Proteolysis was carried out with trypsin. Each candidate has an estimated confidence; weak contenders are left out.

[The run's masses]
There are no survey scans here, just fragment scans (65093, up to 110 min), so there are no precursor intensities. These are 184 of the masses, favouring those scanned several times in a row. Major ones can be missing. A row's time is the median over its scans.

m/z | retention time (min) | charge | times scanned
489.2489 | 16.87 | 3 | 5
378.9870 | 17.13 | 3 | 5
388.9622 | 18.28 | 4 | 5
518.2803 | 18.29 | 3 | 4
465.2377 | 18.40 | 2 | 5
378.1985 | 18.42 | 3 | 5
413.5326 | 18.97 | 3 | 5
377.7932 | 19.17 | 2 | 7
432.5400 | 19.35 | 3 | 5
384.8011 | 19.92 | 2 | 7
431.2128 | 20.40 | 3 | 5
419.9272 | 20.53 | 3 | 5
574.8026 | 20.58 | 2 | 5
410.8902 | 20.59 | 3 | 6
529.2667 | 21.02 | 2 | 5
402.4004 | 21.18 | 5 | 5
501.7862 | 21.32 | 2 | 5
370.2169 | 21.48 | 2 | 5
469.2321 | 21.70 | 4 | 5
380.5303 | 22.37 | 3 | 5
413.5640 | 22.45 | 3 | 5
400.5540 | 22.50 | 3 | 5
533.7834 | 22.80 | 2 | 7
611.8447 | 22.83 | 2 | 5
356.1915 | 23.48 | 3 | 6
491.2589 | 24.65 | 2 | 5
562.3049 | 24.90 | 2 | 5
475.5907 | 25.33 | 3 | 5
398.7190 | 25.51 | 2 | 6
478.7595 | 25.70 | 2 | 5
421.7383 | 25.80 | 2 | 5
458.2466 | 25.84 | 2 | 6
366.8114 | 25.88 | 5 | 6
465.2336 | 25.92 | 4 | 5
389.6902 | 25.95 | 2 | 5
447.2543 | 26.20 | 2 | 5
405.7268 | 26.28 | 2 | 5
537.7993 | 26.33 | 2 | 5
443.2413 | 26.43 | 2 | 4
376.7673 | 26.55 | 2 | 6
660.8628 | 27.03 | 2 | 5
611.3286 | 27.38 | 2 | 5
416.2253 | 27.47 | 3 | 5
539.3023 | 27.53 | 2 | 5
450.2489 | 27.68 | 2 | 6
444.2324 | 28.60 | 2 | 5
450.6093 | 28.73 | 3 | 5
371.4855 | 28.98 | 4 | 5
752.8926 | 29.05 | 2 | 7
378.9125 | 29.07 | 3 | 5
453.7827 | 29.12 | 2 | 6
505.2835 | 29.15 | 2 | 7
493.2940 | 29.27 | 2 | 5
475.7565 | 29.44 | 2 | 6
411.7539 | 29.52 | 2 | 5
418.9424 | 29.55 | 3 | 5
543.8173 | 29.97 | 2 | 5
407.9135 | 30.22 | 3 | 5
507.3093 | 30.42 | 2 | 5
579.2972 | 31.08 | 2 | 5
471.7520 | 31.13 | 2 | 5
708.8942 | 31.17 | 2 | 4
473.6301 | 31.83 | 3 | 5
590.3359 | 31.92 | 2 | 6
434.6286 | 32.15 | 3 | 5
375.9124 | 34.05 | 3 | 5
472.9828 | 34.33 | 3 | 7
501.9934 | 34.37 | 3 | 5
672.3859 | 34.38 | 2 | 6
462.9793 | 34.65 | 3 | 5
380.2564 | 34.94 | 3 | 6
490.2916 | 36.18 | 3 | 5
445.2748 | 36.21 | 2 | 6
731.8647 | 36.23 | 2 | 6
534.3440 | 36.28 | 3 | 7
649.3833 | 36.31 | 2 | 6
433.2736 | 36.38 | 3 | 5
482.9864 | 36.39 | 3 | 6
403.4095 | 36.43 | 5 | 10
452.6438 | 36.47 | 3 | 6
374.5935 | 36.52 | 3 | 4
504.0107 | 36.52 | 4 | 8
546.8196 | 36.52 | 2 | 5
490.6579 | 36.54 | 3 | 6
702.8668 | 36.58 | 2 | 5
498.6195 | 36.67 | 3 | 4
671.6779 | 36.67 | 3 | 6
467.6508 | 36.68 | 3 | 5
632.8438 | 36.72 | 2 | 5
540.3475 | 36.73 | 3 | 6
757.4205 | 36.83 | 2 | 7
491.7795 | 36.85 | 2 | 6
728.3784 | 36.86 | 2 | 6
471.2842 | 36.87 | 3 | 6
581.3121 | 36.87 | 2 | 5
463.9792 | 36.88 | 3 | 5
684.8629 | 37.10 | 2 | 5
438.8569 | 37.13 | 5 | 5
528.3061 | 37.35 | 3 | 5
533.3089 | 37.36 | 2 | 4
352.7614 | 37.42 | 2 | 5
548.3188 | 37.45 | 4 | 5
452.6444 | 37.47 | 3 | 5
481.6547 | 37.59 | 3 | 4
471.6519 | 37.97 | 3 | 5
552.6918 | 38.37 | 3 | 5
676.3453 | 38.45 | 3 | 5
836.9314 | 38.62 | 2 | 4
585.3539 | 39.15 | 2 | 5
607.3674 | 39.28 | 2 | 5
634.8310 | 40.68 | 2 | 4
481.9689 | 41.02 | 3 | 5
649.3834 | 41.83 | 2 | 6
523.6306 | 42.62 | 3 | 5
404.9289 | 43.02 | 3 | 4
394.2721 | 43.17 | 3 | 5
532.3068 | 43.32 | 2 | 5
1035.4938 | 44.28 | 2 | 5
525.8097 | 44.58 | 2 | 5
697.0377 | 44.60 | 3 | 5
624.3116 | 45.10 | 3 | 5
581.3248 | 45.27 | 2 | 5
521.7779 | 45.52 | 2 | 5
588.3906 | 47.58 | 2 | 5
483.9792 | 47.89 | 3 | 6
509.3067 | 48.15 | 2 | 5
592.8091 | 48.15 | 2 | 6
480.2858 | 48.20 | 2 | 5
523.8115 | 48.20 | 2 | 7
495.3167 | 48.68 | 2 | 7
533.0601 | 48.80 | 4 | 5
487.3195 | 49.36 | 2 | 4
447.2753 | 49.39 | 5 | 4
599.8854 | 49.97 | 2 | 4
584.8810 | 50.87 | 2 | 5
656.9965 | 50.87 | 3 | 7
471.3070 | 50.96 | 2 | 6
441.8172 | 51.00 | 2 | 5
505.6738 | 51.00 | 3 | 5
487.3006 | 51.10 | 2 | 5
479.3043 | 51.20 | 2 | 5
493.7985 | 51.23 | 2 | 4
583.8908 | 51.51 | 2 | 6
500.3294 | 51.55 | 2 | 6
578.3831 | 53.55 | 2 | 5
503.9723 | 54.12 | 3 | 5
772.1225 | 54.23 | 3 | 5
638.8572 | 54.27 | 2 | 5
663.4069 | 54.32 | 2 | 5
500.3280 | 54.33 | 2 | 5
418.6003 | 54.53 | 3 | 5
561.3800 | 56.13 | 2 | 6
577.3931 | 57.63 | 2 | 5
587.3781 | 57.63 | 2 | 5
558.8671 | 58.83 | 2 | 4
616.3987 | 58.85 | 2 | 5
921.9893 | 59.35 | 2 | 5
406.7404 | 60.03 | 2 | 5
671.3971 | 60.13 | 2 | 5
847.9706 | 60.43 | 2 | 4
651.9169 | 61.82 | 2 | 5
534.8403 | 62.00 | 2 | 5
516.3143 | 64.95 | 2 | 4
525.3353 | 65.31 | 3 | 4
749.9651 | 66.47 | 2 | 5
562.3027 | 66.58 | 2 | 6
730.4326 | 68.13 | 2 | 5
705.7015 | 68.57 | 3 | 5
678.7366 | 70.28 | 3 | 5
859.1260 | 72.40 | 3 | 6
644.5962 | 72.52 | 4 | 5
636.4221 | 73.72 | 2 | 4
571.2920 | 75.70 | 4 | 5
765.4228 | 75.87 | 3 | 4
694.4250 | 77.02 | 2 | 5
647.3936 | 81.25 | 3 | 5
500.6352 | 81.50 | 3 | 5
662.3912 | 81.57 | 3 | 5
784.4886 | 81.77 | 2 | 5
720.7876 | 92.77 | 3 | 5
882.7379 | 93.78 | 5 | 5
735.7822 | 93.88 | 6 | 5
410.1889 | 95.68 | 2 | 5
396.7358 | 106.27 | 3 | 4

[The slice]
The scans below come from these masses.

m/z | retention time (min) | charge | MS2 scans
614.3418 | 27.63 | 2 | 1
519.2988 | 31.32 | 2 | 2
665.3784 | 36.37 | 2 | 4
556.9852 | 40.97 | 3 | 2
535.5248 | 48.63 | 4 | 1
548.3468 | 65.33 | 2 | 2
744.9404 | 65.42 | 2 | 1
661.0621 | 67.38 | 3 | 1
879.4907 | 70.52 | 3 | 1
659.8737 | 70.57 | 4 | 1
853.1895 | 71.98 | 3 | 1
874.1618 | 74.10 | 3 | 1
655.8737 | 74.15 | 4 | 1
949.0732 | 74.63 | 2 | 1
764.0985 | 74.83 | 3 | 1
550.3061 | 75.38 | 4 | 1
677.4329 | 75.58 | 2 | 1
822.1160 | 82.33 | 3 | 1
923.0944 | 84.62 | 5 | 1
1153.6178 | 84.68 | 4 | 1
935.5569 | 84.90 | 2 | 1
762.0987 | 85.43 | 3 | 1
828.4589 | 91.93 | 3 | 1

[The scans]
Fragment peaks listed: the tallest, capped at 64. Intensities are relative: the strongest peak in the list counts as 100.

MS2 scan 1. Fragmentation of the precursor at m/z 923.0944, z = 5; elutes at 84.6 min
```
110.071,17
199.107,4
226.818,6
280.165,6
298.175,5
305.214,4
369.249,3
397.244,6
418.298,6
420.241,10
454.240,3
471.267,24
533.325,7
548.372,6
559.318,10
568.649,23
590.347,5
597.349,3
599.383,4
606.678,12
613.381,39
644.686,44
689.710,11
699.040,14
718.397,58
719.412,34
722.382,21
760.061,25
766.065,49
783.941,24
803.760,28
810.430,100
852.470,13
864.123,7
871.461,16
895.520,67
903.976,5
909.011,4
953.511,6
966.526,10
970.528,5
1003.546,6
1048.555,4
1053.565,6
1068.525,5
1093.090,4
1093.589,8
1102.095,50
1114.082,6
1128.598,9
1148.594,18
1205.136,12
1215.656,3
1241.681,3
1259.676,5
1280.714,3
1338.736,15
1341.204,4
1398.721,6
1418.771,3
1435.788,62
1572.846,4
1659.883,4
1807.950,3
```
Top hit: (tmtpro)-LFNNK(tmtpro)PDEHLDYSNIPTVVFSHPPIGTVGLTEPQAR - 99%
Ions assigned:
```
110.071,17 imm(H)
199.107,4 int. PT
226.818,6 ?
280.165,6 int. PTV-H2O
298.175,5 int. PTV
305.214,4 tag ion
369.249,3 ?
397.244,6 int. PTVV
418.298,6 b1
420.241,10 ?
454.240,3 y4-NH3
471.267,24 y4
533.325,7 ?
548.372,6 ?
559.318,10 ?
568.649,23 b9^3
590.347,5 ?
597.349,3 ?
599.383,4 ?
606.678,12 ?
613.381,39 b5^2
644.686,44 b11^3
689.710,11 ?
699.040,14 b12^3
718.397,58 y14^2
719.412,34 ?
722.382,21 ?
760.061,25 ?
766.065,49 b14^3
783.941,24 b8^2
803.760,28 b15^3
810.430,100 ?
852.470,13 b9^2
864.123,7 ?
871.461,16 y8
895.520,67 ?
903.976,5 y17^2
909.011,4 b10^2
953.511,6 y18^2
966.526,10 b11^2
970.528,5 y9
1003.546,6 ?
1048.555,4 ?
1053.565,6 y20^2
1068.525,5 ?
1093.090,4 y21-H2O^2
1093.589,8 y21-NH3^2
1102.095,50 y21^2
1114.082,6 ?
1128.598,9 y11
1148.594,18 b14^2
1205.136,12 b15^2
1215.656,3 y23^2
1241.681,3 y12
1259.676,5 ?
1280.714,3 ?
1338.736,15 y13
1341.204,4 ?
1398.721,6 y35^3
1418.771,3 y14-NH3
1435.788,62 y14
1572.846,4 y15
1659.883,4 y16
1807.950,3 ?
```

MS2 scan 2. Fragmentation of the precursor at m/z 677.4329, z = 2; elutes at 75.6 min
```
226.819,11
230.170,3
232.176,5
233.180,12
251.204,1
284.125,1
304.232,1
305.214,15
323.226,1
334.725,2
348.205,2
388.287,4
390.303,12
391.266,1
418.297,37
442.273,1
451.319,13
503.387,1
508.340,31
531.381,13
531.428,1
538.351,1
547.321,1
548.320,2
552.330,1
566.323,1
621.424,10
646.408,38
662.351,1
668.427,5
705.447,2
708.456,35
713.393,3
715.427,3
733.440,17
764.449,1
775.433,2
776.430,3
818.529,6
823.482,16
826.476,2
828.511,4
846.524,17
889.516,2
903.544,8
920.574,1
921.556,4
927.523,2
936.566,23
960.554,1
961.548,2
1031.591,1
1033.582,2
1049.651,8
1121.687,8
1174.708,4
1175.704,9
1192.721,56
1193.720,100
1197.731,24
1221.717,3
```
Top hit: (tmtpro)-LLDSLGK(tmtpro) - 99%
Ions assigned:
```
226.819,11 ?
230.170,3 ?
232.176,5 ?
233.180,12 ?
251.204,1 ?
284.125,1 ?
304.232,1 ?
305.214,15 tag ion
323.226,1 ?
334.725,2 ?
348.205,2 ?
388.287,4 ?
390.303,12 a1
391.266,1 ?
418.297,37 b1
442.273,1 ?
451.319,13 y1
503.387,1 a2
508.340,31 y2
531.381,13 b2
531.428,1 ?
538.351,1 ?
547.321,1 ?
548.320,2 ?
552.330,1 ?
566.323,1 ?
621.424,10 y3
646.408,38 b3
662.351,1 ?
668.427,5 prec-H2O^2
705.447,2 a4
708.456,35 y4
713.393,3 ?
715.427,3 b4-H2O
733.440,17 b4
764.449,1 ?
775.433,2 ?
776.430,3 ?
818.529,6 a5
823.482,16 y5
826.476,2 ?
828.511,4 b5-H2O
846.524,17 b5
889.516,2 ?
903.544,8 b6
920.574,1 ?
921.556,4 ?
927.523,2 ?
936.566,23 y6
960.554,1 ?
961.548,2 ?
1031.591,1 ?
1033.582,2 ?
1049.651,8 ?
1121.687,8 ?
1174.708,4 ?
1175.704,9 ?
1192.721,56 ?
1193.720,100 ?
1197.731,24 ?
1221.717,3 ?
```

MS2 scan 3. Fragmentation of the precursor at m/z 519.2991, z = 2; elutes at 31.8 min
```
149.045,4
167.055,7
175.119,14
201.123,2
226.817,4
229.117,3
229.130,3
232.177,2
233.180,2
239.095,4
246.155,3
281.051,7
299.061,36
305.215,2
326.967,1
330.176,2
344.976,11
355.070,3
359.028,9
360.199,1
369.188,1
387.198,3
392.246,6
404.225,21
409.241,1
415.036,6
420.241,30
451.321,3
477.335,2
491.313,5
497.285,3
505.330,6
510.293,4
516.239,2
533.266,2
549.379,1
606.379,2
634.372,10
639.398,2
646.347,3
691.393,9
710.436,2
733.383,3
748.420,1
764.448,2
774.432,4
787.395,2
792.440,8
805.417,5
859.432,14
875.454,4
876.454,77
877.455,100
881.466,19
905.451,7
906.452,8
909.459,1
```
Top hit: (tmtpro)-SIEGTAR - 99%
Ions assigned:
```
149.045,4 ?
167.055,7 ?
175.119,14 y1
201.123,2 ?
226.817,4 ?
229.117,3 ?
229.130,3 y2-NH3
232.177,2 ?
233.180,2 ?
239.095,4 ?
246.155,3 y2
281.051,7 ?
299.061,36 ?
305.215,2 tag ion
326.967,1 ?
330.176,2 y3-NH3
344.976,11 ?
355.070,3 ?
359.028,9 ?
360.199,1 ?
369.188,1 ?
387.198,3 y4-NH3
392.246,6 b1
404.225,21 y4
409.241,1 ?
415.036,6 ?
420.241,30 ?
451.321,3 ?
477.335,2 a2
491.313,5 ?
497.285,3 ?
505.330,6 b2
510.293,4 prec-H2O^2
516.239,2 y5-NH3
533.266,2 y5
549.379,1 ?
606.379,2 a3
634.372,10 b3
639.398,2 ?
646.347,3 y6
691.393,9 b4
710.436,2 ?
733.383,3 ?
748.420,1 ?
764.448,2 a5
774.432,4 b5-H2O
787.395,2 ?
792.440,8 b5
805.417,5 ?
859.432,14 ?
875.454,4 ?
876.454,77 ?
877.455,100 ?
881.466,19 ?
905.451,7 ?
906.452,8 ?
909.459,1 ?
```

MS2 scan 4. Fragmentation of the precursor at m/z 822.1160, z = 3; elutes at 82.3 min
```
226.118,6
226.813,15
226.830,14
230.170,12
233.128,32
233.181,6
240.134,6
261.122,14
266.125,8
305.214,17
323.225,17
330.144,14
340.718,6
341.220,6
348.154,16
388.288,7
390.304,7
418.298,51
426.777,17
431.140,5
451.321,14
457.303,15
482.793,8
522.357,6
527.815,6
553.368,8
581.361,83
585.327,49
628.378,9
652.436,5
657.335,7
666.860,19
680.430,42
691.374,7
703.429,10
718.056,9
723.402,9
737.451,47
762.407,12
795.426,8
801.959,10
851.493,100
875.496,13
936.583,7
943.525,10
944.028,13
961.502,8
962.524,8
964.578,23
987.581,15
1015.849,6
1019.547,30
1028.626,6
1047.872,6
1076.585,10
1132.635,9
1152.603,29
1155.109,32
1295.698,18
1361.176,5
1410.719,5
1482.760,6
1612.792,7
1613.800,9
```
Top hit: (tmtpro)-K(tmtpro)DMADYIGSLASTSLQR - 99%
Ions assigned:
```
226.118,6 ?
226.813,15 ?
226.830,14 ?
230.170,12 ?
233.128,32 ?
233.181,6 ?
240.134,6 ?
261.122,14 ?
266.125,8 ?
305.214,17 tag ion
323.225,17 ?
330.144,14 ?
340.718,6 ?
341.220,6 ?
348.154,16 ?
388.288,7 ?
390.304,7 ?
418.298,51 ?
426.777,17 b2^2
431.140,5 ?
451.321,14 ?
457.303,15 ?
482.793,8 ?
522.357,6 ?
527.815,6 b4^2
553.368,8 ?
581.361,83 ?
585.327,49 b5^2
628.378,9 ?
652.436,5 ?
657.335,7 ?
666.860,19 b6^2
680.430,42 ?
691.374,7 y6
703.429,10 ?
718.056,9 ?
723.402,9 b7^2
737.451,47 ?
762.407,12 y7
795.426,8 b9^2
801.959,10 ?
851.493,100 ?
875.496,13 y8
936.583,7 ?
943.525,10 ?
944.028,13 ?
961.502,8 ?
962.524,8 y9
964.578,23 ?
987.581,15 ?
1015.849,6 ?
1019.547,30 y10
1028.626,6 ?
1047.872,6 ?
1076.585,10 ?
1132.635,9 y11
1152.603,29 ?
1155.109,32 ?
1295.698,18 y12
1361.176,5 ?
1410.719,5 y13
1482.760,6 ?
1612.792,7 y15
1613.800,9 y15 iso1
```

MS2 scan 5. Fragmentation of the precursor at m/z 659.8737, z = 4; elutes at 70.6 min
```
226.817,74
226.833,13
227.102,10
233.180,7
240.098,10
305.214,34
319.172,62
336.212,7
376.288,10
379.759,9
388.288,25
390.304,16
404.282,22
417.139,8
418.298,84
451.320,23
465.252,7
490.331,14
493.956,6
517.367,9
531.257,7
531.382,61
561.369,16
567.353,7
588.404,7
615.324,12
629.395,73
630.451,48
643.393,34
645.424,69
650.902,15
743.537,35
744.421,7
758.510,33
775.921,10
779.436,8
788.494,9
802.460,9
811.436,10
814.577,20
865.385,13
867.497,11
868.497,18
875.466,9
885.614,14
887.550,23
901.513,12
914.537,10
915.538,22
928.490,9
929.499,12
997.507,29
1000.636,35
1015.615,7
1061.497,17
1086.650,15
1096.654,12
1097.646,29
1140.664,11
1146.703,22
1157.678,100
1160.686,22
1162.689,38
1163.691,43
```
Top hit: (tmtpro)-LLNLEQAGK(tmtpro)PVADAASM(ox)QR - 99%
Ions assigned:
```
226.817,74 ?
226.833,13 ?
227.102,10 ?
233.180,7 ?
240.098,10 ?
305.214,34 tag ion
319.172,62 ?
336.212,7 ?
376.288,10 ?
379.759,9 ?
388.288,25 ?
390.304,16 a1
404.282,22 ?
417.139,8 ?
418.298,84 b1
451.320,23 ?
465.252,7 ?
490.331,14 ?
493.956,6 ?
517.367,9 ?
531.257,7 y10^2
531.382,61 b2
561.369,16 int. AGK(tmtpro)
567.353,7 ?
588.404,7 ?
615.324,12 y6-CH4SO
629.395,73 ?
630.451,48 ?
643.393,34 ?
645.424,69 b3
650.902,15 ?
743.537,35 ?
744.421,7 ?
758.510,33 b4
775.921,10 y12^2
779.436,8 y13-CH4SO^2
788.494,9 b9^2
802.460,9 ?
811.436,10 y13^2
814.577,20 ?
865.385,13 y8
867.497,11 ?
868.497,18 ?
875.466,9 y14^2
885.614,14 ?
887.550,23 b5
901.513,12 ?
914.537,10 ?
915.538,22 ?
928.490,9 ?
929.499,12 ?
997.507,29 y10-CH4SO
1000.636,35 ?
1015.615,7 b6
1061.497,17 y10
1086.650,15 b7
1096.654,12 ?
1097.646,29 ?
1140.664,11 ?
1146.703,22 ?
1157.678,100 ?
1160.686,22 ?
1162.689,38 ?
1163.691,43 ?
```

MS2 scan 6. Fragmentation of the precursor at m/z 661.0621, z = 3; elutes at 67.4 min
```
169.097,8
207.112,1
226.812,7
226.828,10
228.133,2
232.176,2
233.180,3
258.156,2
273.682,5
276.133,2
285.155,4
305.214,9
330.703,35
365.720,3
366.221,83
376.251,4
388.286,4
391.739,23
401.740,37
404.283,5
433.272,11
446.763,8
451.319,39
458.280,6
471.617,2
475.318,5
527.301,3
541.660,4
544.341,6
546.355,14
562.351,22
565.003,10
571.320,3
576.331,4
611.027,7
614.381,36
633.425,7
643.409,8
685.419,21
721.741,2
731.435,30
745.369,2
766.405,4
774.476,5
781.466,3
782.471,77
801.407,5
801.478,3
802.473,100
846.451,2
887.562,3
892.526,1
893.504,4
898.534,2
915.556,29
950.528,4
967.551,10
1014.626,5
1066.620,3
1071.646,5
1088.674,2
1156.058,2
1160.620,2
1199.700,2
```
Top hit: (tmtpro)-GALNAAIVGQPAYK(tmtpro) - 99%
Ions assigned:
```
169.097,8 int. PA
207.112,1 ?
226.812,7 ?
226.828,10 ?
228.133,2 int. LN
232.176,2 ?
233.180,3 ?
258.156,2 ?
273.682,5 ?
276.133,2 ?
285.155,4 int. VGQ
305.214,9 tag ion
330.703,35 ?
365.720,3 ?
366.221,83 ?
376.251,4 ?
388.286,4 ?
391.739,23 y4^2
401.740,37 ?
404.283,5 ?
433.272,11 b2
446.763,8 ?
451.319,39 y1
458.280,6 ?
471.617,2 ?
475.318,5 ?
527.301,3 ?
541.660,4 ?
544.341,6 ?
546.355,14 b3
562.351,22 ?
565.003,10 ?
571.320,3 ?
576.331,4 ?
611.027,7 ?
614.381,36 y2
633.425,7 ?
643.409,8 ?
685.419,21 y3
721.741,2 ?
731.435,30 b5
745.369,2 ?
766.405,4 ?
774.476,5 a6
781.466,3 ?
782.471,77 y4
801.407,5 ?
801.478,3 ?
802.473,100 b6
846.451,2 ?
887.562,3 a7
892.526,1 ?
893.504,4 y5-NH3
898.534,2 b7-NH3
915.556,29 b7
950.528,4 y6-NH3
967.551,10 y6
1014.626,5 b8
1066.620,3 y7
1071.646,5 b9
1088.674,2 ?
1156.058,2 ?
1160.620,2 ?
1199.700,2 b10
```

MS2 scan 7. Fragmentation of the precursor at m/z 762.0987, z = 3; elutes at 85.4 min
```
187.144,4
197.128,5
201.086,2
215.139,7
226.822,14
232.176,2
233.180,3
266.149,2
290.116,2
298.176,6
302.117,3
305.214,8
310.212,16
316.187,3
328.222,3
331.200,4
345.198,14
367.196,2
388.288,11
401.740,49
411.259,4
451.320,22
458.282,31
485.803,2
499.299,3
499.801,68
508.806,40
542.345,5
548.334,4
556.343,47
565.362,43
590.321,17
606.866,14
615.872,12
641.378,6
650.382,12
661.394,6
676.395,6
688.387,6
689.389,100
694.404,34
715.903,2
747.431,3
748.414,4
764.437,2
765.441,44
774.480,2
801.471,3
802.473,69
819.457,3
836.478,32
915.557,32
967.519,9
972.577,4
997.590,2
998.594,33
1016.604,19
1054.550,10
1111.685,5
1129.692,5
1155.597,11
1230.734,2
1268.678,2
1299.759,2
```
Top hit: (tmtpro)-NGGGVILTITSMAAENK(tmtpro) - 99%
Ions assigned:
```
187.144,4 int. LT-CO
197.128,5 int. LT-H2O
201.086,2 int. AE
215.139,7 int. LT
226.822,14 ?
232.176,2 ?
233.180,3 ?
266.149,2 ?
290.116,2 int. SMA
298.176,6 int. TIT-H2O
302.117,3 ?
305.214,8 tag ion
310.212,16 int. ILT-H2O
316.187,3 int. TIT
328.222,3 int. ILT
331.200,4 ?
345.198,14 ?
367.196,2 ?
388.288,11 ?
401.740,49 ?
411.259,4 ?
451.320,22 y1
458.282,31 ?
485.803,2 ?
499.299,3 ?
499.801,68 ?
508.806,40 ?
542.345,5 ?
548.334,4 y2-NH3
556.343,47 ?
565.362,43 y2
590.321,17 b4
606.866,14 ?
615.872,12 ?
641.378,6 ?
650.382,12 ?
661.394,6 a5
676.395,6 y3-H2O
688.387,6 ?
689.389,100 b5
694.404,34 y3
715.903,2 ?
747.431,3 y4-H2O
748.414,4 y4-NH3
764.437,2 ?
765.441,44 y4
774.480,2 a6
801.471,3 ?
802.473,69 b6
819.457,3 y5-NH3
836.478,32 y5
915.557,32 b7
967.519,9 y6
972.577,4 ?
997.590,2 ?
998.594,33 b8-H2O
1016.604,19 b8
1054.550,10 y7
1111.685,5 b9-H2O
1129.692,5 b9
1155.597,11 y8
1230.734,2 b10
1268.678,2 y9
1299.759,2 b11-H2O
```

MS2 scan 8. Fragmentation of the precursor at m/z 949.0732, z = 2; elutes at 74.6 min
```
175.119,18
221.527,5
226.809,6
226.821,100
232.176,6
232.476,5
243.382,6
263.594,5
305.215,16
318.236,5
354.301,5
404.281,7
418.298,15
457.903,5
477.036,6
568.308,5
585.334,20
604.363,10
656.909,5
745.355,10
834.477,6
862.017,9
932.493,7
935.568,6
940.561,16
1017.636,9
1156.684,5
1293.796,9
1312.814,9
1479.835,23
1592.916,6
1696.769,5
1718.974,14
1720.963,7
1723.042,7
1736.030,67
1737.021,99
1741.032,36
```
Top hit: (tmtpro)-LGEYLK(tmtpro)PLAER - 99%
Ions assigned:
```
175.119,18 y1
221.527,5 ?
226.809,6 ?
226.821,100 ?
232.176,6 ?
232.476,5 ?
243.382,6 ?
263.594,5 ?
305.215,16 tag ion
318.236,5 ?
354.301,5 ?
404.281,7 ?
418.298,15 b1
457.903,5 ?
477.036,6 ?
568.308,5 y5-NH3
585.334,20 y5
604.363,10 b3
656.909,5 b6^2
745.355,10 ?
834.477,6 ?
862.017,9 b10^2
932.493,7 ?
935.568,6 ?
940.561,16 prec-NH3^2
1017.636,9 y6
1156.684,5 ?
1293.796,9 ?
1312.814,9 b6
1479.835,23 y10
1592.916,6 ?
1696.769,5 ?
1718.974,14 ?
1720.963,7 ?
1723.042,7 b10
1736.030,67 ?
1737.021,99 ?
1741.032,36 ?
```

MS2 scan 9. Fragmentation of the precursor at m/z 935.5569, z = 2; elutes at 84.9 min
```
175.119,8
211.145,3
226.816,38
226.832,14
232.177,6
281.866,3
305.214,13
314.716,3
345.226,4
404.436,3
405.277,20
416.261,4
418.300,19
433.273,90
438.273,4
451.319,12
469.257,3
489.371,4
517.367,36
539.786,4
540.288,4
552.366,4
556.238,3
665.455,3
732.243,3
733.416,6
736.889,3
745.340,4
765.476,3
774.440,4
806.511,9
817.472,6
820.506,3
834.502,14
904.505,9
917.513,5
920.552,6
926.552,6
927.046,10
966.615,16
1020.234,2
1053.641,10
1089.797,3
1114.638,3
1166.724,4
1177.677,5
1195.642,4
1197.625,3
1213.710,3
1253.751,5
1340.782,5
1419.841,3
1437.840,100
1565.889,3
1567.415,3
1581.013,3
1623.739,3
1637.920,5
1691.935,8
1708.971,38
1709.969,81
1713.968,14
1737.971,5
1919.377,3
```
Top hit: (tmtpro)-QPSSLSPLVQLAGIR - 99%
Ions assigned:
```
175.119,8 y1
211.145,3 int. PL
226.816,38 ?
226.832,14 ?
232.177,6 ?
281.866,3 ?
305.214,13 tag ion
314.716,3 ?
345.226,4 y3
404.436,3 ?
405.277,20 a1
416.261,4 y4
418.300,19 ?
433.273,90 b1
438.273,4 int. PLVQ
451.319,12 ?
469.257,3 ?
489.371,4 ?
517.367,36 ?
539.786,4 ?
540.288,4 ?
552.366,4 ?
556.238,3 ?
665.455,3 ?
732.243,3 ?
733.416,6 ?
736.889,3 ?
745.340,4 ?
765.476,3 ?
774.440,4 ?
806.511,9 ?
817.472,6 b5
820.506,3 ?
834.502,14 ?
904.505,9 b6
917.513,5 ?
920.552,6 ?
926.552,6 prec-H2O^2
927.046,10 prec-NH3^2
966.615,16 y9
1020.234,2 ?
1053.641,10 y10
1089.797,3 ?
1114.638,3 b8
1166.724,4 y11
1177.677,5 ?
1195.642,4 ?
1197.625,3 ?
1213.710,3 b9
1253.751,5 y12
1340.782,5 y13
1419.841,3 y14-H2O
1437.840,100 y14
1565.889,3 b13-NH3
1567.415,3 ?
1581.013,3 ?
1623.739,3 ?
1637.920,5 ?
1691.935,8 ?
1708.971,38 ?
1709.969,81 ?
1713.968,14 ?
1737.971,5 ?
1919.377,3 ?
```

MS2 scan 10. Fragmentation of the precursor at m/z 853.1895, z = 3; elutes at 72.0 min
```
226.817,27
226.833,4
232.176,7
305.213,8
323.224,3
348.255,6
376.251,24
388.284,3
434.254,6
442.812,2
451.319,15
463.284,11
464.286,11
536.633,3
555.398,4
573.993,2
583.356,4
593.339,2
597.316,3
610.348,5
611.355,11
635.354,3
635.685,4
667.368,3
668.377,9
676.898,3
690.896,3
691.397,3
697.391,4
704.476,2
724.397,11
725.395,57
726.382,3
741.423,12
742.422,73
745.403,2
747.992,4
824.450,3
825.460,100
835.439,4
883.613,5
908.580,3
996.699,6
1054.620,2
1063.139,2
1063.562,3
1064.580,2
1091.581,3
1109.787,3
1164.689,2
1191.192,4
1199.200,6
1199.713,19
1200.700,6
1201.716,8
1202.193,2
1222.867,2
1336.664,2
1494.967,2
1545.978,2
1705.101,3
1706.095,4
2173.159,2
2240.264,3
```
Top hit: (tmtpro)-EYQQPISGQLLLK(tmtpro)K(tmtpro) - 90%
Ions assigned:
```
226.817,27 ?
226.833,4 ?
232.176,7 ?
305.213,8 tag ion
323.224,3 ?
348.255,6 ?
376.251,24 ?
388.284,3 ?
434.254,6 b1
442.812,2 ?
451.319,15 y1
463.284,11 ?
464.286,11 ?
536.633,3 ?
555.398,4 y4^2
573.993,2 ?
583.356,4 ?
593.339,2 ?
597.316,3 b2
610.348,5 ?
611.355,11 ?
635.354,3 ?
635.685,4 ?
667.368,3 ?
668.377,9 ?
676.898,3 ?
690.896,3 ?
691.397,3 ?
697.391,4 a3
704.476,2 y7^2
724.397,11 ?
725.395,57 ?
726.382,3 ?
741.423,12 ?
742.422,73 ?
745.403,2 ?
747.992,4 y8^2
824.450,3 ?
825.460,100 ?
835.439,4 ?
883.613,5 y2
908.580,3 y11-NH3^2
996.699,6 y3
1054.620,2 ?
1063.139,2 ?
1063.562,3 b6
1064.580,2 ?
1091.581,3 ?
1109.787,3 y4
1164.689,2 ?
1191.192,4 ?
1199.200,6 ?
1199.713,19 ?
1200.700,6 ?
1201.716,8 ?
1202.193,2 ?
1222.867,2 y5
1336.664,2 ?
1494.967,2 y8
1545.978,2 ?
1705.101,3 y10
1706.095,4 y10 iso1
2173.159,2 ?
2240.264,3 ?
```

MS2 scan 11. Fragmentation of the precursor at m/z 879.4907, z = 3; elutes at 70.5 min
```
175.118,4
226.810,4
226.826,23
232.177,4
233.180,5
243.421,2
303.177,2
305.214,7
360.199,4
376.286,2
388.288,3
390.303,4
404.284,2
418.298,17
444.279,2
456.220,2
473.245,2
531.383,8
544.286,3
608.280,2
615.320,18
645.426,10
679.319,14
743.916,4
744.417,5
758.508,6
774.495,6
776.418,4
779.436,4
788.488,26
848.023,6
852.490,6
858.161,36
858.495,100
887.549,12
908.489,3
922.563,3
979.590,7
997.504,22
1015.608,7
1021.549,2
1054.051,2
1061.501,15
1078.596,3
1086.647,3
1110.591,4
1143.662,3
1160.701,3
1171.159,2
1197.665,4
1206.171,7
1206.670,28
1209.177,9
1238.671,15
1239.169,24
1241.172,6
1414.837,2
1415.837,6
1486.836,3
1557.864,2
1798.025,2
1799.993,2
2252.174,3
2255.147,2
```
The same neutral mass as scan 5, at another charge and at about the same time. Shared peaks include that scan's b2, b3, b4, b5, b6, b7, b9^2 and y10.
Top hit: (tmtpro)-LLNLEQAGK(tmtpro)PVADAASM(ox)QR - 99%
Ions assigned:
```
175.118,4 y1
226.810,4 ?
226.826,23 ?
232.177,4 ?
233.180,5 ?
243.421,2 ?
303.177,2 y2
305.214,7 tag ion
360.199,4 ?
376.286,2 ?
388.288,3 ?
390.303,4 a1
404.284,2 ?
418.298,17 b1
444.279,2 ?
456.220,2 ?
473.245,2 y4-CH4SO
531.383,8 b2
544.286,3 y5-CH4SO
608.280,2 y5
615.320,18 y6-CH4SO
645.426,10 b3
679.319,14 y6
743.916,4 ?
744.417,5 ?
758.508,6 b4
774.495,6 ?
776.418,4 ?
779.436,4 ?
788.488,26 b9^2
848.023,6 ?
852.490,6 ?
858.161,36 prec-CH4SO^3
858.495,100 prec-CH4SO^3 iso1
887.549,12 b5
908.489,3 ?
922.563,3 ?
979.590,7 ?
997.504,22 y10-CH4SO
1015.608,7 b6
1021.549,2 ?
1054.051,2 ?
1061.501,15 y10
1078.596,3 ?
1086.647,3 b7
1110.591,4 ?
1143.662,3 b8
1160.701,3 ?
1171.159,2 ?
1197.665,4 ?
1206.171,7 ?
1206.670,28 ?
1209.177,9 ?
1238.671,15 ?
1239.169,24 ?
1241.172,6 ?
1414.837,2 ?
1415.837,6 ?
1486.836,3 y12-CH4SO
1557.864,2 y13-CH4SO
1798.025,2 ?
1799.993,2 ?
2252.174,3 ?
2255.147,2 ?
```

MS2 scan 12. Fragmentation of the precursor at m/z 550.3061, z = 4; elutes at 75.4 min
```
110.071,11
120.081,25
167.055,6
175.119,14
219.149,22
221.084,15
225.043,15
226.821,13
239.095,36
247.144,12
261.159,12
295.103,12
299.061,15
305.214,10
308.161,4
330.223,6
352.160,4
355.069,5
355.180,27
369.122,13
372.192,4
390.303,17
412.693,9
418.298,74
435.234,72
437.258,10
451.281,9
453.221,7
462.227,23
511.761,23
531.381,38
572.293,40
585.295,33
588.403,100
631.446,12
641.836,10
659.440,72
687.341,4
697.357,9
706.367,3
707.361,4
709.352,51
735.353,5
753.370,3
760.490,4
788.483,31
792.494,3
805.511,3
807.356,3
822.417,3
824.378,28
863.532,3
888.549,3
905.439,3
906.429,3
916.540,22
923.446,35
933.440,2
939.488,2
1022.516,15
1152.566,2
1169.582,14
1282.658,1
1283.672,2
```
Top hit: (tmtpro)-LLGAEQIFVVDHHPYR - 99%
Ions assigned:
```
110.071,11 imm(H)
120.081,25 imm(F)
167.055,6 ?
175.119,14 y1
219.149,22 int. FV-CO
221.084,15 ?
225.043,15 ?
226.821,13 ?
239.095,36 ?
247.144,12 int. FV
261.159,12 int. IF
295.103,12 ?
299.061,15 ?
305.214,10 tag ion
308.161,4 ?
330.223,6 ?
352.160,4 int. VDH
355.069,5 ?
355.180,27 y5^2
369.122,13 ?
372.192,4 ?
390.303,17 a1
412.693,9 y6^2
418.298,74 b1
435.234,72 y3
437.258,10 ?
451.281,9 ?
453.221,7 y7-H2O^2
462.227,23 y7^2
511.761,23 y8^2
531.381,38 b2
572.293,40 y4
585.295,33 y9^2
588.403,100 b3
631.446,12 a4
641.836,10 y10^2
659.440,72 b4
687.341,4 ?
697.357,9 y11-NH3^2
706.367,3 ?
707.361,4 ?
709.352,51 y5
735.353,5 ?
753.370,3 ?
760.490,4 a5
788.483,31 b5
792.494,3 ?
805.511,3 ?
807.356,3 y6-NH3
822.417,3 ?
824.378,28 y6
863.532,3 ?
888.549,3 a6
905.439,3 y7-H2O
906.429,3 ?
916.540,22 b6
923.446,35 y7
933.440,2 ?
939.488,2 ?
1022.516,15 y8
1152.566,2 y9-NH3
1169.582,14 y9
1282.658,1 y10
1283.672,2 y10 iso1
```

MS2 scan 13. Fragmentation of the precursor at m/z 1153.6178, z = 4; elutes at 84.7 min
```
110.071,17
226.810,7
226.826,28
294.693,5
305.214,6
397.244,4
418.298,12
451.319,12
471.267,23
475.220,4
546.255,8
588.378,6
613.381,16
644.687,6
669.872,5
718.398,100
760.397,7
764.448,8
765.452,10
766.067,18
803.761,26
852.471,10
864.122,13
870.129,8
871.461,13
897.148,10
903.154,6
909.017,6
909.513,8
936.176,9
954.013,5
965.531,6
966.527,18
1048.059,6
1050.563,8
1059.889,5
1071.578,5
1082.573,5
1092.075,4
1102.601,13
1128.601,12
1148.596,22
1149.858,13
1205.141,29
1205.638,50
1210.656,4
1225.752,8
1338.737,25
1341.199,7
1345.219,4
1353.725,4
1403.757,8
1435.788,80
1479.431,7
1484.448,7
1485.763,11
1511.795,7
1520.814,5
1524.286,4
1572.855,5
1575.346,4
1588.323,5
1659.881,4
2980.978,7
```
The same neutral mass as scan 1, at another charge and at about the same time. Recurring here: that scan's y4, y8, y11, y13, y14, y14^2, y15 and y16.
Top hit: (tmtpro)-LFNNK(tmtpro)PDEHLDYSNIPTVVFSHPPIGTVGLTEPQAR - 90%
Ions assigned:
```
110.071,17 imm(H)
226.810,7 ?
226.826,28 ?
294.693,5 ?
305.214,6 tag ion
397.244,4 int. PTVV
418.298,12 b1
451.319,12 ?
471.267,23 y4
475.220,4 ?
546.255,8 ?
588.378,6 ?
613.381,16 b5^2
644.687,6 b11^3
669.872,5 y13^2
718.398,100 y14^2
760.397,7 ?
764.448,8 ?
765.452,10 ?
766.067,18 b14^3
803.761,26 b15^3
852.471,10 b9^2
864.122,13 ?
870.129,8 ?
871.461,13 y8
897.148,10 ?
903.154,6 ?
909.017,6 b10^2
909.513,8 b10^2 iso1
936.176,9 ?
954.013,5 ?
965.531,6 ?
966.527,18 b11^2
1048.059,6 b12^2
1050.563,8 ?
1059.889,5 ?
1071.578,5 y10
1082.573,5 b13-H2O^2
1092.075,4 ?
1102.601,13 ?
1128.601,12 y11
1148.596,22 b14^2
1149.858,13 ?
1205.141,29 b15^2
1205.638,50 b15^2 iso1
1210.656,4 ?
1225.752,8 b5
1338.737,25 y13
1341.199,7 ?
1345.219,4 b18-NH3^2
1353.725,4 b18^2
1403.757,8 ?
1435.788,80 y14
1479.431,7 ?
1484.448,7 ?
1485.763,11 ?
1511.795,7 b21-NH3^2
1520.814,5 ?
1524.286,4 ?
1572.855,5 y15
1575.346,4 ?
1588.323,5 ?
1659.881,4 y16
2980.978,7 ?
```

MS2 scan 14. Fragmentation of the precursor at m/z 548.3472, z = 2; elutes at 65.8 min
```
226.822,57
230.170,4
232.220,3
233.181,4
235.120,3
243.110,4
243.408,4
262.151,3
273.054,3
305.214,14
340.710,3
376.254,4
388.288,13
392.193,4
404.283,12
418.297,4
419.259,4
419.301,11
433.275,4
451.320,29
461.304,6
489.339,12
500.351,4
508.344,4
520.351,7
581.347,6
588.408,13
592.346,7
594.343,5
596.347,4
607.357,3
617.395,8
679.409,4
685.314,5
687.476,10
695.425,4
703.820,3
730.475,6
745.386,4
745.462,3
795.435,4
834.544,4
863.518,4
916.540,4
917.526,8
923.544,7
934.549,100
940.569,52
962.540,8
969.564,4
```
Top hit: (tmtpro)-AIVVFSR - 75%
Ions assigned:
```
226.822,57 ?
230.170,4 ?
232.220,3 ?
233.181,4 ?
235.120,3 ?
243.110,4 ?
243.408,4 ?
262.151,3 y2
273.054,3 ?
305.214,14 tag ion
340.710,3 ?
376.254,4 b1
388.288,13 ?
392.193,4 y3-NH3
404.283,12 ?
418.297,4 ?
419.259,4 ?
419.301,11 ?
433.275,4 ?
451.320,29 ?
461.304,6 ?
489.339,12 b2
500.351,4 ?
508.344,4 ?
520.351,7 ?
581.347,6 ?
588.408,13 b3
592.346,7 ?
594.343,5 ?
596.347,4 ?
607.357,3 y5
617.395,8 ?
679.409,4 ?
685.314,5 ?
687.476,10 b4
695.425,4 ?
703.820,3 ?
730.475,6 ?
745.386,4 ?
745.462,3 ?
795.435,4 ?
834.544,4 b5
863.518,4 ?
916.540,4 ?
917.526,8 ?
923.544,7 ?
934.549,100 ?
940.569,52 ?
962.540,8 ?
969.564,4 ?
```

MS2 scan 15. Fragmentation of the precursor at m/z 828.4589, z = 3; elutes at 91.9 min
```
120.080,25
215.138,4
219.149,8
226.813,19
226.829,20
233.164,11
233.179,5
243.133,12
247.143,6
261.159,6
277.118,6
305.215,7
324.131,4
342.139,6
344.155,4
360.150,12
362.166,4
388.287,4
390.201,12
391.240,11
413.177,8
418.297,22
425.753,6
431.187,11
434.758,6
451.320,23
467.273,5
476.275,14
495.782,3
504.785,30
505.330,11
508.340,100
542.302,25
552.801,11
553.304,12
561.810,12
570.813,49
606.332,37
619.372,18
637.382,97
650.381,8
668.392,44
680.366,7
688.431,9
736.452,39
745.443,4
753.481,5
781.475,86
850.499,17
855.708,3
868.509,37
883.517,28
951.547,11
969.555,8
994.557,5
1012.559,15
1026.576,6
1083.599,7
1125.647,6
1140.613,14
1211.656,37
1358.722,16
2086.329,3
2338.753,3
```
Top hit: (tmtpro)-ISYISTGGGAFLEFVEGK(tmtpro) - 99%
Ions assigned:
```
120.080,25 imm(F)
215.138,4 int. LE-CO
219.149,8 int. FV-CO
226.813,19 ?
226.829,20 ?
233.164,11 int. FL-CO
233.179,5 ?
243.133,12 int. LE
247.143,6 int. FV
261.159,6 int. FL
277.118,6 int. EF
305.215,7 tag ion
324.131,4 ?
342.139,6 ?
344.155,4 ?
360.150,12 ?
362.166,4 ?
388.287,4 ?
390.201,12 int. FLE
391.240,11 ?
413.177,8 ?
418.297,22 b1
425.753,6 ?
431.187,11 ?
434.758,6 ?
451.320,23 y1
467.273,5 ?
476.275,14 ?
495.782,3 ?
504.785,30 ?
505.330,11 b2
508.340,100 y2
542.302,25 ?
552.801,11 ?
553.304,12 ?
561.810,12 ?
570.813,49 ?
606.332,37 ?
619.372,18 y3-H2O
637.382,97 y3
650.381,8 b3-H2O
668.392,44 b3
680.366,7 ?
688.431,9 ?
736.452,39 y4
745.443,4 ?
753.481,5 a4
781.475,86 b4
850.499,17 b5-H2O
855.708,3 ?
868.509,37 b5
883.517,28 y5
951.547,11 b6-H2O
969.555,8 b6
994.557,5 y6-H2O
1012.559,15 y6
1026.576,6 b7
1083.599,7 b8
1125.647,6 y7
1140.613,14 b9
1211.656,37 b10
1358.722,16 b11
2086.329,3 ?
2338.753,3 ?
```

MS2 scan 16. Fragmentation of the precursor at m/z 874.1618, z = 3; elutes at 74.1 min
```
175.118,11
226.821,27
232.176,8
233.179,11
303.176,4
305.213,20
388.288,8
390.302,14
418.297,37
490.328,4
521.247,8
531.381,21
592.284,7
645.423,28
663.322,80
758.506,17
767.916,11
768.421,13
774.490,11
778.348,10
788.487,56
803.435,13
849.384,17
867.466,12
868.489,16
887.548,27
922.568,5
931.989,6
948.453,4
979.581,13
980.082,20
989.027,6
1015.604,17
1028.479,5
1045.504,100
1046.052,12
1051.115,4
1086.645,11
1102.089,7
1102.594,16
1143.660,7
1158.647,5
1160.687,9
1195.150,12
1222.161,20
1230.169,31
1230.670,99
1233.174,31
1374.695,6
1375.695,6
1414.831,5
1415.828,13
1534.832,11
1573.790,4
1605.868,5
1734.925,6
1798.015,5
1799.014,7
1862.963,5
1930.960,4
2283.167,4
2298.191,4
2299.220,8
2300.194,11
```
Relative to scan 11, the neutral mass is about 15.99 Da lighter. Shared peaks include that scan's b4, b5, b6, b7, b8, b9^2, y1 and y2. Moved by the same mass: that scan's y5 to 592.28, y6 to 663.32, y10 to 1045.50.
Top hit: (tmtpro)-LLNLEQAGK(tmtpro)PVADAASMQR - 99%
Ions assigned:
```
175.118,11 y1
226.821,27 ?
232.176,8 ?
233.179,11 ?
303.176,4 y2
305.213,20 tag ion
388.288,8 ?
390.302,14 a1
418.297,37 b1
490.328,4 int. GK(tmtpro)
521.247,8 y4
531.381,21 b2
592.284,7 y5
645.423,28 b3
663.322,80 y6
758.506,17 b4
767.916,11 y12^2
768.421,13 y12^2 iso1
774.490,11 ?
778.348,10 y7
788.487,56 b9^2
803.435,13 y13^2
849.384,17 y8
867.466,12 y14^2
868.489,16 prec-NH3^3
887.548,27 b5
922.568,5 ?
931.989,6 y15^2
948.453,4 y9
979.581,13 b13^2
980.082,20 b13^2 iso1
989.027,6 ?
1015.604,17 b6
1028.479,5 y10-NH3
1045.504,100 y10
1046.052,12 ?
1051.115,4 ?
1086.645,11 b7
1102.089,7 y18^2
1102.594,16 y18^2 iso1
1143.660,7 b8
1158.647,5 ?
1160.687,9 ?
1195.150,12 ?
1222.161,20 ?
1230.169,31 ?
1230.670,99 ?
1233.174,31 ?
1374.695,6 ?
1375.695,6 ?
1414.831,5 ?
1415.828,13 ?
1534.832,11 y12
1573.790,4 ?
1605.868,5 y13
1734.925,6 ?
1798.015,5 ?
1799.014,7 ?
1862.963,5 y15
1930.960,4 ?
2283.167,4 ?
2298.191,4 ?
2299.220,8 ?
2300.194,11 ?
```

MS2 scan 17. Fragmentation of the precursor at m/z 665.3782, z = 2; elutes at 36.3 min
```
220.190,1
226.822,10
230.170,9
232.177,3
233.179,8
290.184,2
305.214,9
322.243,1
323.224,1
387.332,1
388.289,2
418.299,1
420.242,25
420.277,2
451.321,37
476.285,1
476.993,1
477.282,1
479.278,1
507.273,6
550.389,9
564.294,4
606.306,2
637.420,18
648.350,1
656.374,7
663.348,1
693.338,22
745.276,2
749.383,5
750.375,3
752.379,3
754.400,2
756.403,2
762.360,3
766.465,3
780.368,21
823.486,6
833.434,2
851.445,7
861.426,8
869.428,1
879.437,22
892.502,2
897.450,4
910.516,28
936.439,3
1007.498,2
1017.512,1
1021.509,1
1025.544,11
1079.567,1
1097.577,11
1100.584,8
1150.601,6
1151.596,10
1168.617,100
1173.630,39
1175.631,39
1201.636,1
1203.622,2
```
Top hit: (tmtpro)-DSGESVK(tmtpro) - 99%
Ions assigned:
```
220.190,1 ?
226.822,10 ?
230.170,9 ?
232.177,3 ?
233.179,8 ?
290.184,2 ?
305.214,9 tag ion
322.243,1 ?
323.224,1 ?
387.332,1 ?
388.289,2 ?
418.299,1 ?
420.242,25 b1
420.277,2 ?
451.321,37 y1
476.285,1 ?
476.993,1 ?
477.282,1 ?
479.278,1 a2
507.273,6 b2
550.389,9 y2
564.294,4 b3
606.306,2 ?
637.420,18 y3
648.350,1 ?
656.374,7 prec-H2O^2
663.348,1 ?
693.338,22 b4
745.276,2 ?
749.383,5 ?
750.375,3 ?
752.379,3 a5
754.400,2 ?
756.403,2 ?
762.360,3 b5-H2O
766.465,3 y4
780.368,21 b5
823.486,6 y5
833.434,2 ?
851.445,7 a6
861.426,8 b6-H2O
869.428,1 ?
879.437,22 b6
892.502,2 y6-H2O
897.450,4 ?
910.516,28 y6
936.439,3 ?
1007.498,2 ?
1017.512,1 ?
1021.509,1 ?
1025.544,11 ?
1079.567,1 ?
1097.577,11 ?
1100.584,8 ?
1150.601,6 ?
1151.596,10 ?
1168.617,100 ?
1173.630,39 ?
1175.631,39 ?
1201.636,1 ?
1203.622,2 ?
```

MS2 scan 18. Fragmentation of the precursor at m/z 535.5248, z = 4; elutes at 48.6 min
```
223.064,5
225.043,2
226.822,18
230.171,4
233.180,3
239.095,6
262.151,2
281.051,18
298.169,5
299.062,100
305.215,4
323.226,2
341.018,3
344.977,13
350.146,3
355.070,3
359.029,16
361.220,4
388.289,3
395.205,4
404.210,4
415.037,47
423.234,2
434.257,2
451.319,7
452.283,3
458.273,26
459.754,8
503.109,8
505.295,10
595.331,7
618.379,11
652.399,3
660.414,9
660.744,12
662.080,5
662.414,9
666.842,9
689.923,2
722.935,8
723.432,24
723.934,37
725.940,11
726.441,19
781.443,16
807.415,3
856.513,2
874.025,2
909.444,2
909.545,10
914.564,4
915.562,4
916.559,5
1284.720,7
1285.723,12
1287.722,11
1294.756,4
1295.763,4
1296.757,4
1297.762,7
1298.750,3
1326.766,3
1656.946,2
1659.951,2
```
Top hit: (tmtpro)-EAIYHIEGDPDHPVSR - 99%
Ions assigned:
```
223.064,5 ?
225.043,2 ?
226.822,18 ?
230.171,4 ?
233.180,3 ?
239.095,6 ?
262.151,2 y2
281.051,18 ?
298.169,5 y5^2
299.062,100 ?
305.215,4 tag ion
323.226,2 ?
341.018,3 ?
344.977,13 ?
350.146,3 ?
355.070,3 ?
359.029,16 ?
361.220,4 y3
388.289,3 ?
395.205,4 y7-H2O^2
404.210,4 y7^2
415.037,47 ?
423.234,2 ?
434.257,2 b1
451.319,7 ?
452.283,3 ?
458.273,26 y4
459.754,8 b5^2
503.109,8 ?
505.295,10 b2
595.331,7 y5
618.379,11 b3
652.399,3 ?
660.414,9 ?
660.744,12 ?
662.080,5 ?
662.414,9 ?
666.842,9 b9^2
689.923,2 ?
722.935,8 ?
723.432,24 ?
723.934,37 ?
725.940,11 ?
726.441,19 ?
781.443,16 b4
807.415,3 y7
856.513,2 ?
874.025,2 ?
909.444,2 ?
909.545,10 ?
914.564,4 ?
915.562,4 ?
916.559,5 ?
1284.720,7 ?
1285.723,12 ?
1287.722,11 ?
1294.756,4 ?
1295.763,4 ?
1296.757,4 ?
1297.762,7 ?
1298.750,3 ?
1326.766,3 ?
1656.946,2 ?
1659.951,2 ?
```

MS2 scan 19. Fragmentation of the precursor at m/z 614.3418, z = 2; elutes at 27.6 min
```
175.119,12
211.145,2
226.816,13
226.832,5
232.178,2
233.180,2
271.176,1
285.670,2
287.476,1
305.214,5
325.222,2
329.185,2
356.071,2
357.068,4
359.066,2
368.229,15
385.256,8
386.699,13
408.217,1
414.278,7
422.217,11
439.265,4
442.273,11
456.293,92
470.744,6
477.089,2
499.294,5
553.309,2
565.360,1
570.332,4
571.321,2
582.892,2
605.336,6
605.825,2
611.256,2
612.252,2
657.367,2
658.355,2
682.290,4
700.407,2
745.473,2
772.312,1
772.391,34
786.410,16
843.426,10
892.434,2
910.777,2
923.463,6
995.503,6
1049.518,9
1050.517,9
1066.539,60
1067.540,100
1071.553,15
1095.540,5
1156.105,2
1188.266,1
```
Top hit: (tmtpro)-HGASDAPLR - 99%
Ions assigned:
```
175.119,12 y1
211.145,2 int. PL
226.816,13 ?
226.832,5 ?
232.178,2 ?
233.180,2 ?
271.176,1 y2-NH3
285.670,2 ?
287.476,1 ?
305.214,5 tag ion
325.222,2 ?
329.185,2 b4^2
356.071,2 ?
357.068,4 ?
359.066,2 ?
368.229,15 y3-NH3
385.256,8 y3
386.699,13 b5^2
408.217,1 ?
414.278,7 a1
422.217,11 b6^2
439.265,4 y4-NH3
442.273,11 b1
456.293,92 y4
470.744,6 b7^2
477.089,2 ?
499.294,5 b2
553.309,2 y5-H2O
565.360,1 ?
570.332,4 b3
571.321,2 y5
582.892,2 ?
605.336,6 prec-H2O^2
605.825,2 prec-NH3^2
611.256,2 ?
612.252,2 ?
657.367,2 b4
658.355,2 y6
682.290,4 ?
700.407,2 ?
745.473,2 ?
772.312,1 ?
772.391,34 b5
786.410,16 y8
843.426,10 b6
892.434,2 ?
910.777,2 ?
923.463,6 ?
995.503,6 ?
1049.518,9 ?
1050.517,9 ?
1066.539,60 ?
1067.540,100 ?
1071.553,15 ?
1095.540,5 ?
1156.105,2 ?
1188.266,1 ?
```

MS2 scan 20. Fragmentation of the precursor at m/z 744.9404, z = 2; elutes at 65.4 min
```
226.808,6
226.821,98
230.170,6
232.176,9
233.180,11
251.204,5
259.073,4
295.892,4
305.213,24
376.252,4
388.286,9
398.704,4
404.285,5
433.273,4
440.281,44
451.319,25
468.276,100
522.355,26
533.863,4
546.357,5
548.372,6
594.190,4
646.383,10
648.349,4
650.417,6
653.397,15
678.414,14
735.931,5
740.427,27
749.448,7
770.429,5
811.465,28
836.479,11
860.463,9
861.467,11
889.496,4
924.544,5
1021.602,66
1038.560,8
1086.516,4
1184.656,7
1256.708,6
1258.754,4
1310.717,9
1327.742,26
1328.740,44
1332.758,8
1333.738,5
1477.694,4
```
Top hit: (tmtpro)-YPIASMAK(tmtpro) - 99%
Ions assigned:
```
226.808,6 ?
226.821,98 ?
230.170,6 ?
232.176,9 ?
233.180,11 ?
251.204,5 ?
259.073,4 ?
295.892,4 ?
305.213,24 tag ion
376.252,4 ?
388.286,9 ?
398.704,4 ?
404.285,5 ?
433.273,4 ?
440.281,44 a1
451.319,25 y1
468.276,100 b1
522.355,26 y2
533.863,4 ?
546.357,5 ?
548.372,6 ?
594.190,4 ?
646.383,10 ?
648.349,4 ?
650.417,6 a3
653.397,15 y3
678.414,14 b3
735.931,5 prec-H2O^2
740.427,27 y4
749.448,7 b4
770.429,5 ?
811.465,28 y5
836.479,11 b5
860.463,9 ?
861.467,11 ?
889.496,4 ?
924.544,5 y6
1021.602,66 y7
1038.560,8 b7
1086.516,4 ?
1184.656,7 ?
1256.708,6 ?
1258.754,4 ?
1310.717,9 ?
1327.742,26 ?
1328.740,44 ?
1332.758,8 ?
1333.738,5 ?
1477.694,4 ?
```

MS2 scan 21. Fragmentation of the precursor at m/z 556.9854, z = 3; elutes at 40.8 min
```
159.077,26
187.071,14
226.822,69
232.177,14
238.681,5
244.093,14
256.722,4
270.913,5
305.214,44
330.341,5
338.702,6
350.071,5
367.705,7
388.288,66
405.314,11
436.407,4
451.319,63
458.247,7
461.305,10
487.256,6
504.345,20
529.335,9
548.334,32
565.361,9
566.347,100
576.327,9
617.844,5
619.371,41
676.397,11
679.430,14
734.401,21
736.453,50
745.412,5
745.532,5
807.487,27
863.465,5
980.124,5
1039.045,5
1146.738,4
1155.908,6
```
Top hit: DAK(tmtpro)DQAGIDK(tmtpro) - 99%
Ions assigned:
```
159.077,26 a2
187.071,14 b2
226.822,69 ?
232.177,14 ?
238.681,5 ?
244.093,14 int. DQ
256.722,4 ?
270.913,5 ?
305.214,44 tag ion
330.341,5 ?
338.702,6 ?
350.071,5 ?
367.705,7 b4^2
388.288,66 ?
405.314,11 ?
436.407,4 ?
451.319,63 y1
458.247,7 b6-H2O^2
461.305,10 ?
487.256,6 ?
504.345,20 int. AK(tmtpro)
529.335,9 ?
548.334,32 y2-H2O
565.361,9 ?
566.347,100 y2
576.327,9 ?
617.844,5 ?
619.371,41 b3
676.397,11 int. K(tmtpro)DQ
679.430,14 y3
734.401,21 b4
736.453,50 y4
745.412,5 ?
745.532,5 ?
807.487,27 y5
863.465,5 ?
980.124,5 ?
1039.045,5 ?
1146.738,4 ?
1155.908,6 ?
```

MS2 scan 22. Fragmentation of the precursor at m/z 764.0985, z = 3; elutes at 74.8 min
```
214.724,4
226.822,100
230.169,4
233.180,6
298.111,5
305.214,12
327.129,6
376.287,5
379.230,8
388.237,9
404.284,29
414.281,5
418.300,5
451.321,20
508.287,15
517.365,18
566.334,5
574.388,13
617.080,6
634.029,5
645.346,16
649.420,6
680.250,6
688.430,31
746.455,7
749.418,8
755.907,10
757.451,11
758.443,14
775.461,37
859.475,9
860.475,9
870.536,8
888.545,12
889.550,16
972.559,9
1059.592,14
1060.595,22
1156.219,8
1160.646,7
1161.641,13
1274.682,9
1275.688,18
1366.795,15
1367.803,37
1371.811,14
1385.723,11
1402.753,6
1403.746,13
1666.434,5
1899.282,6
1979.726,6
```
Top hit: (tmtpro)-VLGNSIQNTSLTLHYGLR - 99%
Ions assigned:
```
214.724,4 ?
226.822,100 ?
230.169,4 ?
233.180,6 ?
298.111,5 ?
305.214,12 tag ion
327.129,6 ?
376.287,5 a1
379.230,8 ?
388.237,9 ?
404.284,29 b1
414.281,5 ?
418.300,5 ?
451.321,20 ?
508.287,15 y4
517.365,18 b2
566.334,5 ?
574.388,13 b3
617.080,6 ?
634.029,5 ?
645.346,16 y5
649.420,6 ?
680.250,6 ?
688.430,31 b4
746.455,7 ?
749.418,8 y13-H2O^2
755.907,10 ?
757.451,11 b5-H2O
758.443,14 ?
775.461,37 b5
859.475,9 y7
860.475,9 y7 iso1
870.536,8 b6-H2O
888.545,12 b6
889.550,16 ?
972.559,9 y8
1059.592,14 y9
1060.595,22 ?
1156.219,8 ?
1160.646,7 y10
1161.641,13 ?
1274.682,9 y11
1275.688,18 ?
1366.795,15 ?
1367.803,37 ?
1371.811,14 ?
1385.723,11 y12-NH3
1402.753,6 y12
1403.746,13 ?
1666.434,5 ?
1899.282,6 ?
1979.726,6 ?
```

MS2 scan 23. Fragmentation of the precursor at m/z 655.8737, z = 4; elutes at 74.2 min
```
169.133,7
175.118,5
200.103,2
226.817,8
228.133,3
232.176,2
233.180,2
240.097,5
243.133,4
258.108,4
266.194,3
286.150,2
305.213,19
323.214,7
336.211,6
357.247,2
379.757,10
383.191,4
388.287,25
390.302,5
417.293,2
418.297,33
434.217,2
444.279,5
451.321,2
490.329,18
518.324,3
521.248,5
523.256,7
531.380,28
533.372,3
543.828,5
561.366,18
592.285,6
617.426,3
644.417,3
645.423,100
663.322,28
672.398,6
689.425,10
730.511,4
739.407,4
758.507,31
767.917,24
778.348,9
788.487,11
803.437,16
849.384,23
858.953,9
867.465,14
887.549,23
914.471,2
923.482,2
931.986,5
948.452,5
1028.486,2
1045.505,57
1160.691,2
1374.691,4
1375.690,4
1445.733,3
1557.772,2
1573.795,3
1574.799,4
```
The same neutral mass as scan 16, in a different charge state and at about the same time. Recurring here: that scan's y7, y8, y9, y10, y12^2, y13^2, y14^2 and y15^2.
Top hit: (tmtpro)-LLNLEQAGK(tmtpro)PVADAASMQR - 99%
Ions assigned:
```
169.133,7 ?
175.118,5 y1
200.103,2 int. QA
226.817,8 ?
228.133,3 int. LN
232.176,2 ?
233.180,2 ?
240.097,5 int. EQ-H2O
243.133,4 int. LE
258.108,4 int. EQ
266.194,3 ?
286.150,2 y2-NH3
305.213,19 tag ion
323.214,7 ?
336.211,6 ?
357.247,2 ?
379.757,10 ?
383.191,4 int. PVAD
388.287,25 ?
390.302,5 a1
417.293,2 ?
418.297,33 b1
434.217,2 y3
444.279,5 ?
451.321,2 ?
490.329,18 int. GK(tmtpro)
518.324,3 ?
521.248,5 y4
523.256,7 y10^2
531.380,28 b2
533.372,3 ?
543.828,5 ?
561.366,18 int. AGK(tmtpro)
592.285,6 y5
617.426,3 a3
644.417,3 ?
645.423,100 b3
663.322,28 y6
672.398,6 ?
689.425,10 int. QAGK(tmtpro)
730.511,4 a4
739.407,4 y11^2
758.507,31 b4
767.917,24 y12^2
778.348,9 y7
788.487,11 b9^2
803.437,16 y13^2
849.384,23 y8
858.953,9 y14-NH3^2
867.465,14 y14^2
887.549,23 b5
914.471,2 ?
923.482,2 ?
931.986,5 y15^2
948.452,5 y9
1028.486,2 y10-NH3
1045.505,57 y10
1160.691,2 ?
1374.691,4 ?
1375.690,4 ?
1445.733,3 ?
1557.772,2 ?
1573.795,3 ?
1574.799,4 ?
```

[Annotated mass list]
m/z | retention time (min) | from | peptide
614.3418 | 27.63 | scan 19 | (tmtpro)-HGASDAPLR
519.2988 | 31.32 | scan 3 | (tmtpro)-SIEGTAR
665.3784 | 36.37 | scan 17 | (tmtpro)-DSGESVK(tmtpro)
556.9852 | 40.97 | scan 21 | DAK(tmtpro)DQAGIDK(tmtpro)
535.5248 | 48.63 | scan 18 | (tmtpro)-EAIYHIEGDPDHPVSR
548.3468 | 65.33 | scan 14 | (tmtpro)-AIVVFSR (uncertain)
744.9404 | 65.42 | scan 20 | (tmtpro)-YPIASMAK(tmtpro)
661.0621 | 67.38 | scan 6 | (tmtpro)-GALNAAIVGQPAYK(tmtpro)
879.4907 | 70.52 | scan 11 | (tmtpro)-LLNLEQAGK(tmtpro)PVADAASM(ox)QR
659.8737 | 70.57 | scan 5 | (tmtpro)-LLNLEQAGK(tmtpro)PVADAASM(ox)QR
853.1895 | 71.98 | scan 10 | (tmtpro)-EYQQPISGQLLLK(tmtpro)K(tmtpro)
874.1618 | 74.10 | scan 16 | (tmtpro)-LLNLEQAGK(tmtpro)PVADAASMQR
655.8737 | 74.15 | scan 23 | (tmtpro)-LLNLEQAGK(tmtpro)PVADAASMQR
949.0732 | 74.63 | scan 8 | (tmtpro)-LGEYLK(tmtpro)PLAER
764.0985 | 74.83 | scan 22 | (tmtpro)-VLGNSIQNTSLTLHYGLR
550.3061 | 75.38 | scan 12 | (tmtpro)-LLGAEQIFVVDHHPYR
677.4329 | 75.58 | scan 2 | (tmtpro)-LLDSLGK(tmtpro)
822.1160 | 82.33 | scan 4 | (tmtpro)-K(tmtpro)DMADYIGSLASTSLQR
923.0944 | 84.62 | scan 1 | (tmtpro)-LFNNK(tmtpro)PDEHLDYSNIPTVVFSHPPIGTVGLTEPQAR
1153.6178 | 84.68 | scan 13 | (tmtpro)-LFNNK(tmtpro)PDEHLDYSNIPTVVFSHPPIGTVGLTEPQAR
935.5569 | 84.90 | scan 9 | (tmtpro)-QPSSLSPLVQLAGIR
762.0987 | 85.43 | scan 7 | (tmtpro)-NGGGVILTITSMAAENK(tmtpro)
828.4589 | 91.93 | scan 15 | (tmtpro)-ISYISTGGGAFLEFVEGK(tmtpro)